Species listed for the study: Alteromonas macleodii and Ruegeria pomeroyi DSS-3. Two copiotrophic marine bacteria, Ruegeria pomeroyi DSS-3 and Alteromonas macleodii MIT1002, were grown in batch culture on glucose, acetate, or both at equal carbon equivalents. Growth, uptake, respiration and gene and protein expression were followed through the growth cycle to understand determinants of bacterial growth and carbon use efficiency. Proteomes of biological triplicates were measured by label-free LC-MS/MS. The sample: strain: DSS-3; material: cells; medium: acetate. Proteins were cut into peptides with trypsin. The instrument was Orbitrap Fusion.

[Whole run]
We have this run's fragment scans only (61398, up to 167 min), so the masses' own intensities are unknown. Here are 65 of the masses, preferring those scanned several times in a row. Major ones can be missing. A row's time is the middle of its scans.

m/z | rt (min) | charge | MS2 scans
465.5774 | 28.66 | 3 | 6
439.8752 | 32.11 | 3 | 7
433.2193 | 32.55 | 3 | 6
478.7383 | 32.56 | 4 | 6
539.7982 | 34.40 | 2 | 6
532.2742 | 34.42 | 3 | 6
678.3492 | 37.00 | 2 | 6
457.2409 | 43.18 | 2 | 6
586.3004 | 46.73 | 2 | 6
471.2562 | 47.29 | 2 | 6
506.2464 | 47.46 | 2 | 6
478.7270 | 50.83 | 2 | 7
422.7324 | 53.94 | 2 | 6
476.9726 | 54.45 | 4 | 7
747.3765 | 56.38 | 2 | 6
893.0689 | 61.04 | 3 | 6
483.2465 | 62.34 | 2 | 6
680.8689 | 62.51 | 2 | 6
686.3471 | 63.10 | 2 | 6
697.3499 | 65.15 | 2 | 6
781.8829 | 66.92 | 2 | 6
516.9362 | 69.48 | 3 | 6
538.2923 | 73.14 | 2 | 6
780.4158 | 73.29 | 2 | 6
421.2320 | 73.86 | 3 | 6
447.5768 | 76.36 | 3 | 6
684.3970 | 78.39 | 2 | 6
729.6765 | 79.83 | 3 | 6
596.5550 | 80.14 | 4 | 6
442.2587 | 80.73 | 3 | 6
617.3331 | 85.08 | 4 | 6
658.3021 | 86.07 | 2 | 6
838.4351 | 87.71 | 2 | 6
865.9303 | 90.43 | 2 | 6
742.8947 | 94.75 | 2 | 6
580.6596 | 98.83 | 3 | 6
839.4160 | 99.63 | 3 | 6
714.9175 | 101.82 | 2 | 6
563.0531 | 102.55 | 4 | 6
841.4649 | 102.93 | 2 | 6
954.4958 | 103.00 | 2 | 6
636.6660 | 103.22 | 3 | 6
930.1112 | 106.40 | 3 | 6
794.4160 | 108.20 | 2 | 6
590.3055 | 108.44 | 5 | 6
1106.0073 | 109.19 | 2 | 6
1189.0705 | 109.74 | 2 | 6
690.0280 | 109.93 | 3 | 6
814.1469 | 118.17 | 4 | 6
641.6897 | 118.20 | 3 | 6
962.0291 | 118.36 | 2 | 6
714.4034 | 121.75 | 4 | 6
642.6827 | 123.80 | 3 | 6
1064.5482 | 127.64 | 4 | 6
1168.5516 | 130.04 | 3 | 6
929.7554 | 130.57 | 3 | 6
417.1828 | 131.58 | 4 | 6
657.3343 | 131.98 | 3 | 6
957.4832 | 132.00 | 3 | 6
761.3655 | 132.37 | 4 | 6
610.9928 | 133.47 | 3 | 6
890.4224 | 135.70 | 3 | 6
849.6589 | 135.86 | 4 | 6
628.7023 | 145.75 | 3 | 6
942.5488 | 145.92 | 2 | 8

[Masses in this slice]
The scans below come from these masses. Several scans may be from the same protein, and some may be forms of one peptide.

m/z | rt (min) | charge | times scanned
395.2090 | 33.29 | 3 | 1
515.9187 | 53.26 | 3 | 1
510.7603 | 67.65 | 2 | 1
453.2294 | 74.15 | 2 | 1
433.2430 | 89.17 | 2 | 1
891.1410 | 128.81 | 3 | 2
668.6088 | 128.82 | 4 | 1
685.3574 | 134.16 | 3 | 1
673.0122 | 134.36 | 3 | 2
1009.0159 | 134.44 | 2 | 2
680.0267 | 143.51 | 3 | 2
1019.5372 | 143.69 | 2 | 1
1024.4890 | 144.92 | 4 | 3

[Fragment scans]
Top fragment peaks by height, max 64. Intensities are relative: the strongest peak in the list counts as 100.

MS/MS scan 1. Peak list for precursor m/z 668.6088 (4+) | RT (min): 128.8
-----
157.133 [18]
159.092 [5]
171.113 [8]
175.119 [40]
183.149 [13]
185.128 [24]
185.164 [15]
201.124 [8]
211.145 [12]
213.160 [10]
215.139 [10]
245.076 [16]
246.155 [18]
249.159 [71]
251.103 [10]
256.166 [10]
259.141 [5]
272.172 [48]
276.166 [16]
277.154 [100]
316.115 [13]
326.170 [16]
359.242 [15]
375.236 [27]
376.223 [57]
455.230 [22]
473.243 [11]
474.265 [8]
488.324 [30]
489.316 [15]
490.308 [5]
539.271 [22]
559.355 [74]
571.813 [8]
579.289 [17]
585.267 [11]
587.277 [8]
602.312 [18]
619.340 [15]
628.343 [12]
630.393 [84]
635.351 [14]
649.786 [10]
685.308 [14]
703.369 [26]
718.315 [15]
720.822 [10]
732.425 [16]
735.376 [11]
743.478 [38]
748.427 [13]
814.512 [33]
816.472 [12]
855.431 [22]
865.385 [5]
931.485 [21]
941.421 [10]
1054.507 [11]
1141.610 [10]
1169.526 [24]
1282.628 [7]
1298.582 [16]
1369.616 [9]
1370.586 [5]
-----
Proposed peptides:
1. YLVLPMRPEGSEGLDEAALAALVTR (highly likely)
Source protein: nitrile hydratase (nthA, Q5LTU8)
Fragment annotation:
277.154 → b_2
630.393 → y_6
559.355 → y_5
249.159 → a_2
376.223 → b_3
175.119 → y_1
743.478 → y_7
814.512 → y_8
488.324 → y_4
375.236 → y_3
185.128 → int. AL
157.133 → int. AL-CO
245.076 → int. DE
276.166 → y_2
185.164 → int. LV-CO
316.115 → int. DEA
183.149 → int. LP-CO
211.145 → int. LP
256.166 → int. AAL
213.160 → int. LV
171.113 → int. GL
201.124 → int. VT
259.141 → b_2-H2O
Probable second peptide in the scan: LYDTYGFPLDLTQDALR (3+, m/z 667.67): y_3 359.242, y_4 474.265, y_6 703.369, y_8 931.485

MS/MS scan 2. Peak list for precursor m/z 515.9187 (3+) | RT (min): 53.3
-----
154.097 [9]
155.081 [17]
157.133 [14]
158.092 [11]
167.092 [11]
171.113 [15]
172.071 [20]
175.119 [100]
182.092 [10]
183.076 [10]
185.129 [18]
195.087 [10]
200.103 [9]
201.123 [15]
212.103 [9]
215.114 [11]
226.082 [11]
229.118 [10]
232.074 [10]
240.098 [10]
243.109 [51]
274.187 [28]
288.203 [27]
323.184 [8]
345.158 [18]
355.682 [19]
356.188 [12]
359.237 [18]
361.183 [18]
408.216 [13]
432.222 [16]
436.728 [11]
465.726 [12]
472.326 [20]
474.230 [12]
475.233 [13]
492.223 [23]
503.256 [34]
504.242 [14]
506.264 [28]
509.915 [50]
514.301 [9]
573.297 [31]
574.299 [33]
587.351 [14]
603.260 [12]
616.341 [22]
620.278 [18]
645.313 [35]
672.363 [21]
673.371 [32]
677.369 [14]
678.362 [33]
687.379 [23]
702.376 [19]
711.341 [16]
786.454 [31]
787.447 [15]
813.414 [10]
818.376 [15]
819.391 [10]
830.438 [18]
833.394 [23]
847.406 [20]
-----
Proposed peptides:
1. QQSLRDPTQMADR (almost certain)
Source protein: DNA polymerase IV (dinB, Q5LND1)
Fragment annotation:
175.119 → y_1
509.915 → p-H2O+++
645.313 → y_11++
492.223 → y_4
355.682 → b_6-H2O++
620.278 → y_5
361.183 → y_3
711.341 → b_6-NH3
818.376 → y_7
603.260 → y_5-NH3
158.092 → y_1-NH3
240.098 → b_2-NH3

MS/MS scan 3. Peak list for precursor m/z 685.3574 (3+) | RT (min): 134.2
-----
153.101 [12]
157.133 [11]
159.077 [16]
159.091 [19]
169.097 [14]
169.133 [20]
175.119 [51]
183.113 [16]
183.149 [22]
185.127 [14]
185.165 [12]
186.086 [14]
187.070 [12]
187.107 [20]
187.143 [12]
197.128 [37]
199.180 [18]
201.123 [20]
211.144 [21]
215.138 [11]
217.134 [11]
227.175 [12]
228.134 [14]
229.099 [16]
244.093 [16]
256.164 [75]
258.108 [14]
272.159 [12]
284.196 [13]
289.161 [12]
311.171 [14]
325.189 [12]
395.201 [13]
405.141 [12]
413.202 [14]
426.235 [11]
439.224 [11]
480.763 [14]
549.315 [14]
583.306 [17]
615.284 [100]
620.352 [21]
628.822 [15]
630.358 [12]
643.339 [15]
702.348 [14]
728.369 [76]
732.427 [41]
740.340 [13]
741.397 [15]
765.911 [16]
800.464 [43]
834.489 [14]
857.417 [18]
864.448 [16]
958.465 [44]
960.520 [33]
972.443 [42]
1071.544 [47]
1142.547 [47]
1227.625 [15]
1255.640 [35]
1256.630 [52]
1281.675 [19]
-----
Proposed peptides:
1. AALLADAM(+15.99)PLLTELGYYGR (almost certain)
Source protein: nitrile hydratase (nthA, Q5LTU8)
Fragment annotation:
615.284 → y_5
728.369 → y_6
256.164 → b_3
175.119 → y_1
1071.544 → y_9
958.465 → y_8
1281.675 → y_11
857.417 → y_7
258.108 → int. ADA
395.201 → y_3
405.141 → int. ADAM(+15.99)

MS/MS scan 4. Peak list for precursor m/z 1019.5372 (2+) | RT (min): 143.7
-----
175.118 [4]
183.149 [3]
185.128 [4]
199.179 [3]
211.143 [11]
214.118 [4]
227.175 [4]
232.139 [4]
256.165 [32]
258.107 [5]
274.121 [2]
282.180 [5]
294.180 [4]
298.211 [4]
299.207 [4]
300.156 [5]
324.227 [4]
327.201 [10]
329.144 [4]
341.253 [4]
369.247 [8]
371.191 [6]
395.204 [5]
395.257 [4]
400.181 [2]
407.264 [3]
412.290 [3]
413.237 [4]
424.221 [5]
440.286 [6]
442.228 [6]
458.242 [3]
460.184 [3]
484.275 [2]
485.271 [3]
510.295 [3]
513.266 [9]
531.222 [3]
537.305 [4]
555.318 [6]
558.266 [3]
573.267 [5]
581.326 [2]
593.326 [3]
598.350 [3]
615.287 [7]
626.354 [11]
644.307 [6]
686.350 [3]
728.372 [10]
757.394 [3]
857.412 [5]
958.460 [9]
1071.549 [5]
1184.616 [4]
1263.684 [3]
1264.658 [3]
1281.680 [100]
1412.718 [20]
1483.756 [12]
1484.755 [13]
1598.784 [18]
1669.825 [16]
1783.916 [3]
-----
Relative to scan 3, the neutral mass is about 15.99 Da lighter. Recurring here: scan 3's y_1, y_3, y_5, y_6, y_7, y_8, y_9 and y_11.
Proposed peptides:
1. AALLADAMPLLTELGYYGR (almost certain)
Source protein: nitrile hydratase (nthA, Q5LTU8)
Fragment annotation:
1281.680 → y_11
256.165 → b_3
1412.718 → y_12
1598.784 → y_14
1669.825 → y_15
1484.755 → y_13 13C
1483.756 → y_13
626.354 → b_7
211.143 → int. PL
728.372 → y_6
958.460 → y_8
369.247 → b_4
615.287 → y_5
371.191 → int. LADA
440.286 → b_5
300.156 → int. LAD
395.204 → y_3
1071.549 → y_9
258.107 → int. ADA
857.412 → y_7
341.253 → a_4
537.305 → b_6-H2O
232.139 → y_2
175.118 → y_1
298.211 → int. ALL
324.227 → int. PLL
413.237 → int. LLAD
227.175 → int. LL
185.128 → int. AL
412.290 → a_5
183.149 → int. PL-CO
598.350 → a_7
1264.658 → y_11-NH3
757.394 → b_8
558.266 → y_4
199.179 → int. LL-CO

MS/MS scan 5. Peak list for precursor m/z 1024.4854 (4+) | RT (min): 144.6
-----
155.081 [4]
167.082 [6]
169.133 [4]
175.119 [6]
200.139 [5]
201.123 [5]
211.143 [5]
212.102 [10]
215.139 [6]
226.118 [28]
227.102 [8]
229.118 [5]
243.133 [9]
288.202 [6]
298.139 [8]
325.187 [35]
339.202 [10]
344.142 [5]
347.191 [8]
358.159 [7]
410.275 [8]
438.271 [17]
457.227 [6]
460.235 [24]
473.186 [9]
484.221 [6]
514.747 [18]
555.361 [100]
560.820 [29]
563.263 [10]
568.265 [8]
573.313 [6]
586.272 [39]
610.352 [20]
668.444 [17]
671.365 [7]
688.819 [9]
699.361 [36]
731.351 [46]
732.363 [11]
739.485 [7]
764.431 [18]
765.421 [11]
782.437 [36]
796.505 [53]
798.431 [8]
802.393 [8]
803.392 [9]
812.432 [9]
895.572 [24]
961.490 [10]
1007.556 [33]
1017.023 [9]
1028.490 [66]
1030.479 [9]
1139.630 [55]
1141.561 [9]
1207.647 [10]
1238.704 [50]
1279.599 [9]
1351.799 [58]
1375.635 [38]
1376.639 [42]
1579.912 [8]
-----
Proposed peptides: no reliable match

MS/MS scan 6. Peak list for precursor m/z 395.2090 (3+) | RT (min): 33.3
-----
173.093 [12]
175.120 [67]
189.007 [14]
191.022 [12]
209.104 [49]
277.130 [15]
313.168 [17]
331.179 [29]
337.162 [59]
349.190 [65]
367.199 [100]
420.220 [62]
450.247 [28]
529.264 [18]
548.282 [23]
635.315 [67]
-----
Proposed peptides:
1. AHQLVSGAGSTR (almost certain)
Source protein: Rieske 2Fe-2S domain protein (SPO1590, Q5LT24)
Fragment annotation:
635.315 → y_7
175.120 → y_1
420.220 → y_4
337.162 → b_3
209.104 → b_2
450.247 → b_4
548.282 → y_6

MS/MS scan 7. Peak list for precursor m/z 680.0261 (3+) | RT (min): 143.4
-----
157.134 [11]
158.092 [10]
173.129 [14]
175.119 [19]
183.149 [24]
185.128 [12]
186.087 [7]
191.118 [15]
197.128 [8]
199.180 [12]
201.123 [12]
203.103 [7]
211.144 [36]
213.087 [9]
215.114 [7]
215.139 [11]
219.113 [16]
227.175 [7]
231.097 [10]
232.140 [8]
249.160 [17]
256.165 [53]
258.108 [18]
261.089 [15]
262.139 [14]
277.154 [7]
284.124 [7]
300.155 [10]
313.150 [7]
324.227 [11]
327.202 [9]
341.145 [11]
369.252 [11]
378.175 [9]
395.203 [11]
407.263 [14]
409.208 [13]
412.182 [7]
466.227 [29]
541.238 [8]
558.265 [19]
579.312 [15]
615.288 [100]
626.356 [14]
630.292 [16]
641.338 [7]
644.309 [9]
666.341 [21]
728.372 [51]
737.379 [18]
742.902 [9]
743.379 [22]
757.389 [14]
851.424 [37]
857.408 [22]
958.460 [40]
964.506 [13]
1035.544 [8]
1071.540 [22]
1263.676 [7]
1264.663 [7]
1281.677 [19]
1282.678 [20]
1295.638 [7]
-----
Same neutral mass as scan 4, in a different charge state and at about the same time. Shared peaks include scan 4's y_3, y_4, y_5, y_6, y_7, y_8, y_9 and y_11.
Proposed peptides:
1. AALLADAMPLLTELGYYGR (almost certain)
Source protein: nitrile hydratase (nthA, Q5LTU8)
Fragment annotation:
615.288 → y_5
256.165 → b_3
728.372 → y_6
958.460 → y_8
211.144 → int. PL
183.149 → int. PL-CO
857.408 → y_7
1071.540 → y_9
1282.678 → y_11 13C
175.119 → y_1
558.265 → y_4
1281.677 → y_11
258.108 → int. ADA
757.389 → b_8
626.356 → b_7
199.180 → int. LL-CO
185.128 → int. AL
215.139 → int. LT
324.227 → int. PLL
369.252 → b_4
157.134 → int. AL-CO
395.203 → y_3
300.155 → int. LAD
231.097 → int. TE
158.092 → y_1-NH3
378.175 → y_3-NH3
213.087 → int. TE-H2O
232.140 → y_2
541.238 → y_4-NH3
197.128 → int. LT-H2O
227.175 → int. LL
203.103 → int. TE-CO
215.114 → y_2-NH3
641.338 → y_11++
1264.663 → y_11-NH3
1263.676 → y_11-H2O
Probable second peptide in the scan: FAAGPDAIMEAINASIGFDK (3+, m/z 680.00): b_2 219.113, y_2 262.139, y_3 409.208, y_4 466.227, y_5 579.312, b_7 630.292, y_6 666.341, y_7 737.379, y_8 851.424, y_9 964.506, y_10 1035.544

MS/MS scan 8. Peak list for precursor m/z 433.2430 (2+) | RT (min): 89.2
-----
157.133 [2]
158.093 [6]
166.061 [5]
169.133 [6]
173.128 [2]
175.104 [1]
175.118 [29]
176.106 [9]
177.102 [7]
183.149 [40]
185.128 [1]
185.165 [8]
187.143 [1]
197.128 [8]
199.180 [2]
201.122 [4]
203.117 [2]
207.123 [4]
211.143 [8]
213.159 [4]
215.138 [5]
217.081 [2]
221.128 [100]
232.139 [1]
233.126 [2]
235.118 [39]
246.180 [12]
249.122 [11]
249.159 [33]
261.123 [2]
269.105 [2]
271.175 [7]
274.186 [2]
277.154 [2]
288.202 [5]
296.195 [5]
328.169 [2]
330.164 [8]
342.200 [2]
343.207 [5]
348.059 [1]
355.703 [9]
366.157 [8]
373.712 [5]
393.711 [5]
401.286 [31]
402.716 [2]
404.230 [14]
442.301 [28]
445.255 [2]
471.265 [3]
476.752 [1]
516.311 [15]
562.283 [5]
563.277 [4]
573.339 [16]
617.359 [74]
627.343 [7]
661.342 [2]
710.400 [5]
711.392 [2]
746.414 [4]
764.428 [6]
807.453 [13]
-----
Proposed peptides:
1. TFTDLLR (almost certain)
Source protein: DNA polymerase IV (dinB, Q5LND1)
Fragment annotation:
221.128 → a_2
617.359 → y_5
401.286 → y_3
175.118 → y_1
516.311 → y_4
249.122 → b_2
330.164 → int. TDL
271.175 → y_2-NH3
158.093 → y_1-NH3
764.428 → y_6
288.202 → y_2
373.712 → y_6-H2O++
746.414 → y_6-H2O
217.081 → int. TD
342.200 → int. DLL
Probable second peptide in the scan: IYPLPHMPVVK (3+, m/z 431.92): y_2 246.180, b_2 277.154, y_4 442.301, y_5 573.339, y_6 710.400, y_7 807.453

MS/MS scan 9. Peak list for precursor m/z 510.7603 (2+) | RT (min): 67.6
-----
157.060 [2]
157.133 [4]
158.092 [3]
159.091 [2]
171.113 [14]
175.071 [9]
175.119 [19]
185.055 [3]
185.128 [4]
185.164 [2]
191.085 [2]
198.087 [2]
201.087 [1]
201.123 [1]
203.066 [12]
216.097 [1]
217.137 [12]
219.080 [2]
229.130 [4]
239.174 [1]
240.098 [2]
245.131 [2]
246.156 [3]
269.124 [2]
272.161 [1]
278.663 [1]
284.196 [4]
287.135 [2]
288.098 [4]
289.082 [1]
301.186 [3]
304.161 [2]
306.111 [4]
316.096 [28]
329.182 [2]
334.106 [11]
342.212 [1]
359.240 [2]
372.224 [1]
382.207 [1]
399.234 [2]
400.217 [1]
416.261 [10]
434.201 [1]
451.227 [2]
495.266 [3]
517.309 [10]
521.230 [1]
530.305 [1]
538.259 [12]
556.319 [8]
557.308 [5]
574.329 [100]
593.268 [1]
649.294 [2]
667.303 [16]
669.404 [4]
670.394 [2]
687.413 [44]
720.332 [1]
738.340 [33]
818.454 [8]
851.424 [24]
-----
Proposed peptides:
1. DSMIGTGLAR (almost certain)
Source protein: nitrile hydratase (nthA, Q5LTU8)
Fragment annotation:
574.329 → y_6
687.413 → y_7
316.096 → b_3-H2O
175.119 → y_1
203.066 → b_2
217.137 → int. MI-CO
334.106 → b_3
416.261 → y_4
517.309 → y_5
175.071 → a_2
556.319 → y_6-H2O
818.454 → y_8
557.308 → y_6-NH3
185.128 → int. LA
157.133 → int. LA-CO
306.111 → a_3
669.404 → y_7-H2O
229.130 → y_2-NH3
185.055 → b_2-H2O
158.092 → y_1-NH3
246.156 → y_2
198.087 → int. GTG-H2O
329.182 → int. IGTG
245.131 → int. MI
219.080 → int. SM
399.234 → y_4-NH3
359.240 → y_3
191.085 → int. SM-CO
278.663 → y_6-H2O++
342.212 → y_3-NH3
216.097 → int. GTG
272.161 → int. IGT
Probable second peptide in the scan: AVIAESFER (2+, m/z 511.27): b_2 171.113, b_3 284.196, y_2 304.161, y_3 451.227, y_4 538.259, y_5 667.303, y_6 738.340, y_7 851.424

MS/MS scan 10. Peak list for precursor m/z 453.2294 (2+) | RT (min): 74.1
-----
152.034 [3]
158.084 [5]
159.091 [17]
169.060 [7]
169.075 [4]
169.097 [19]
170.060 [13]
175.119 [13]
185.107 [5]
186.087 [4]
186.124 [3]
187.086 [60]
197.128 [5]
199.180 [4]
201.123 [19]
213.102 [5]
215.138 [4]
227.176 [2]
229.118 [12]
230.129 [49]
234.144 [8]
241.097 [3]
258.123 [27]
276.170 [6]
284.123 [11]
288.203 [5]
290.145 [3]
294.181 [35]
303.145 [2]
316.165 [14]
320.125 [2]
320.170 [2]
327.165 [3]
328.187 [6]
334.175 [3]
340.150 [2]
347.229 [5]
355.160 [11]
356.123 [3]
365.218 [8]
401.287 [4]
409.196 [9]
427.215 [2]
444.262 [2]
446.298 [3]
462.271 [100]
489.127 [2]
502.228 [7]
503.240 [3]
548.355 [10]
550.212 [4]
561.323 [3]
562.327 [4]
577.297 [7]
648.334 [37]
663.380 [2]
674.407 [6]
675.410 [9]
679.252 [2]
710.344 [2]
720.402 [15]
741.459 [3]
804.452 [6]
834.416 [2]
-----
Proposed peptides:
1. AWADPAFK (almost certain)
Source protein: nitrile hydratase (nthA, Q5LTU8)
Fragment annotation:
462.271 → y_4
230.129 → a_2
648.334 → y_6
294.181 → y_2
258.123 → b_2
169.097 → int. PA
159.091 → imm W
316.165 → int. PAF
355.160 → int. ADPA
284.123 → int. ADP
409.196 → y_7-NH3++
365.218 → y_3
577.297 → y_5
276.170 → y_2-H2O
444.262 → y_4-H2O
834.416 → y_7
Probable second peptide in the scan: VEIDVLSK (2+, m/z 451.76): b_2 229.118, y_2 234.144, y_3 347.229, y_4 446.298, y_5 561.323, y_6 674.407

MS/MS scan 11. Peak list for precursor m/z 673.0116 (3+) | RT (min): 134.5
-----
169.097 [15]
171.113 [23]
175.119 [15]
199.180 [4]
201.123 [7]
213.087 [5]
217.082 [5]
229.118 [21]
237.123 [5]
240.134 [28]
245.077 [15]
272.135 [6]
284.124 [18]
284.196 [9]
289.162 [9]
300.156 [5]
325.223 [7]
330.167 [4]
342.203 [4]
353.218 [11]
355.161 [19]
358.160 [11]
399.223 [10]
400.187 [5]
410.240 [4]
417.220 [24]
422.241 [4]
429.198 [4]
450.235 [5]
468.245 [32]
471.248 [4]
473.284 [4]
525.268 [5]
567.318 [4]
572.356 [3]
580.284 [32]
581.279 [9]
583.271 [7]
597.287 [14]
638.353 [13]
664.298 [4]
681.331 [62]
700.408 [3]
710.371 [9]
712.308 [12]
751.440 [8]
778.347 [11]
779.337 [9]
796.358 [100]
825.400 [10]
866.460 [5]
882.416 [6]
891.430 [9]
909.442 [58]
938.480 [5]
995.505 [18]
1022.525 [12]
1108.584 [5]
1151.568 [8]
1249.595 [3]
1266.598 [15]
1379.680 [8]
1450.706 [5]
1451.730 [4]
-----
Proposed peptides:
1. GLIDPAALDEIIDTYQNR (almost certain)
Source protein: nitrile hydratase (nthA, Q5LTU8)
Fragment annotation:
796.358 → y_6
681.331 → y_5
909.442 → y_7
580.284 → y_4
468.245 → int. PAALD
240.134 → int. PAA
417.220 → y_3
171.113 → b_2
229.118 → int. ID
355.161 → int. DPAA
995.505 → b_10
284.124 → int. DPA
169.097 → int. PA
1266.598 → y_10
175.119 → y_1
245.077 → int. DE
597.287 → int. PAALDE
638.353 → b_7
1022.525 → y_8
358.160 → int. LDE
778.347 → y_6-H2O
353.218 → int. PAAL
399.223 → b_4
289.162 → y_2
284.196 → b_3
779.337 → y_6-NH3
891.430 → y_7-H2O
1151.568 → y_9
1379.680 → y_11
751.440 → b_8
201.123 → int. ID-CO
272.135 → y_2-NH3
217.082 → int. DT
213.087 → int. DP
1450.706 → y_12
300.156 → int. ALD
866.460 → b_9
1108.584 → b_11
429.198 → int. ALDE
567.318 → b_6
664.298 → y_5-NH3
471.248 → int. LDEI
330.167 → int. IDT
342.203 → int. LID

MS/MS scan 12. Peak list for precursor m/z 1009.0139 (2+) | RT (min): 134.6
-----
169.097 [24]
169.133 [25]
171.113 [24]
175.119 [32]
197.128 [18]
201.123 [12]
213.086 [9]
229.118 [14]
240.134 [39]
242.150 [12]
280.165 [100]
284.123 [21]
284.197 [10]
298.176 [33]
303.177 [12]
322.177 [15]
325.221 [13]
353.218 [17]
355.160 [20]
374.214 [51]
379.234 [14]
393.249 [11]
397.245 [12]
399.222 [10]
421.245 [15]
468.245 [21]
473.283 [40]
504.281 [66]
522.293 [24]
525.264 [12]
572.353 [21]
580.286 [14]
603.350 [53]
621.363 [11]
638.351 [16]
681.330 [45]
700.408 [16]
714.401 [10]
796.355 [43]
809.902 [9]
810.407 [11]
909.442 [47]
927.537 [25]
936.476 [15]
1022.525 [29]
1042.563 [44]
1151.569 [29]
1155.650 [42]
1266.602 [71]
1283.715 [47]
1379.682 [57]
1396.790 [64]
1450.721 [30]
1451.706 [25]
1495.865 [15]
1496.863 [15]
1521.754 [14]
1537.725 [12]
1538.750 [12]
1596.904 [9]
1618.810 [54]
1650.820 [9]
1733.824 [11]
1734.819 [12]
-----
Same neutral mass as scan 11, at another charge and at about the same time. Recurring here: scan 11's y_5, y_6, y_7, y_8, y_9, y_10, y_11 and y_12.
Proposed peptides:
1. GLIDPAALDEIIDTYQNR (almost certain)
Source protein: nitrile hydratase (nthA, Q5LTU8)
Fragment annotation:
1266.602 → y_10
1379.682 → y_11
1618.810 → y_14
909.442 → y_7
681.330 → y_5
796.355 → y_6
240.134 → int. PAA
175.119 → y_1
1450.721 → y_12
1022.525 → y_8
1151.569 → y_9
171.113 → b_2
284.123 → int. DPA
468.245 → int. PAALD
355.160 → int. DPAA
353.218 → int. PAAL
638.351 → b_7
580.286 → y_4
1521.754 → y_13
1734.819 → y_15 13C
810.407 → y_14++ 13C
1733.824 → y_15
399.222 → b_4
284.197 → b_3
809.902 → y_14++

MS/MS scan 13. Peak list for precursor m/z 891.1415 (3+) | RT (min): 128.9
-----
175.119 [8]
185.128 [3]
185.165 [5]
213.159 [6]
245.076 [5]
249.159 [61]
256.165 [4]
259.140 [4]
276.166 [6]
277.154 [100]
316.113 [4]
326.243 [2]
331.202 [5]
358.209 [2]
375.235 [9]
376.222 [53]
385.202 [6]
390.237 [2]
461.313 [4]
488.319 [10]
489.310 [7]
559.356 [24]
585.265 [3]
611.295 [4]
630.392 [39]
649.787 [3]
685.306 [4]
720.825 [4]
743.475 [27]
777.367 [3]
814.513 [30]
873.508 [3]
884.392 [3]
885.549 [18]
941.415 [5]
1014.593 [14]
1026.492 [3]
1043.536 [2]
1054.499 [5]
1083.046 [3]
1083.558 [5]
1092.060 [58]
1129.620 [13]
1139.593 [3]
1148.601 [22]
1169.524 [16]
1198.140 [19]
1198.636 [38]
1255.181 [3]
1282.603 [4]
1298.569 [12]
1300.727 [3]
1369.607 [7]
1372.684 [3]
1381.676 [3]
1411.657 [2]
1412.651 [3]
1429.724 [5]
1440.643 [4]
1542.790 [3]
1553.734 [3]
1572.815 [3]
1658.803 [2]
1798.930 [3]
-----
The same neutral mass as scan 1, at another charge and at about the same time. Shared peaks include scan 1's y_1, y_2, y_3, y_4, y_5, y_6, y_7 and y_8.
Proposed peptides:
1. YLVLPMRPEGSEGLDEAALAALVTR (almost certain)
Source protein: nitrile hydratase (nthA, Q5LTU8)
Fragment annotation:
277.154 → b_2
249.159 → a_2
1092.060 → y_21++
376.222 → b_3
630.392 → y_6
1198.636 → b_23++
814.513 → y_8
743.475 → y_7
559.356 → y_5
1148.601 → y_22++
1198.140 → y_23++
885.549 → y_9
1014.593 → y_10
1129.620 → y_11
488.319 → y_4
375.235 → y_3
175.119 → y_1
489.310 → b_4
213.159 → int. LV
276.166 → y_2
385.202 → int. PMR
185.165 → int. LV-CO
1429.724 → b_13
245.076 → int. DE
461.313 → a_4
611.295 → int. PMRPE
256.165 → int. AAL
316.113 → int. DEA
1372.684 → b_12
1798.930 → y_18
1542.790 → b_14
1572.815 → y_16
1139.593 → b_10-NH3
1083.046 → y_21-H2O++
873.508 → b_7
185.128 → int. AL
1043.536 → y_20++
326.243 → int. LVL
358.209 → b_3-H2O

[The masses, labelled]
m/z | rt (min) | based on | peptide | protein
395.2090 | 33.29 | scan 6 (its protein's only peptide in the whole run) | AHQLVSGAGSTR | Rieske 2Fe-2S domain protein (Q5LT24) (rests on one peptide)
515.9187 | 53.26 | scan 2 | QQSLRDPTQMADR | dinB
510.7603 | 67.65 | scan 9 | DSMIGTGLAR | nthA
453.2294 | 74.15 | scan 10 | AWADPAFK | nthA
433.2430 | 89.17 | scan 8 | TFTDLLR | dinB
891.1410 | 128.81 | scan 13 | YLVLPMRPEGSEGLDEAALAALVTR | nthA
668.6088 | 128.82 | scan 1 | YLVLPMRPEGSEGLDEAALAALVTR | nthA
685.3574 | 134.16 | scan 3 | AALLADAM(+15.99)PLLTELGYYGR | nthA
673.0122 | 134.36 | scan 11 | GLIDPAALDEIIDTYQNR | nthA
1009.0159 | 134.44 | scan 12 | GLIDPAALDEIIDTYQNR | nthA
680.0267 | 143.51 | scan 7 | AALLADAMPLLTELGYYGR | nthA
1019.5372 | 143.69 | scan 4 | AALLADAMPLLTELGYYGR | nthA
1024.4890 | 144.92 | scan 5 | unassigned | -

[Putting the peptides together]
- Scans 1, 3, 4, 7, 9, 10, 11, 12 and 13: 5 peptides of nitrile hydratase (nthA, Q5LTU8). These scans cover residues 32-49, 62-88 and 167-201 of its 204 residues.
- Scans 2 and 8: 2 peptides of DNA polymerase IV (dinB, Q5LND1). These scans cover residues 234-240 and 334-346 of its 420 residues.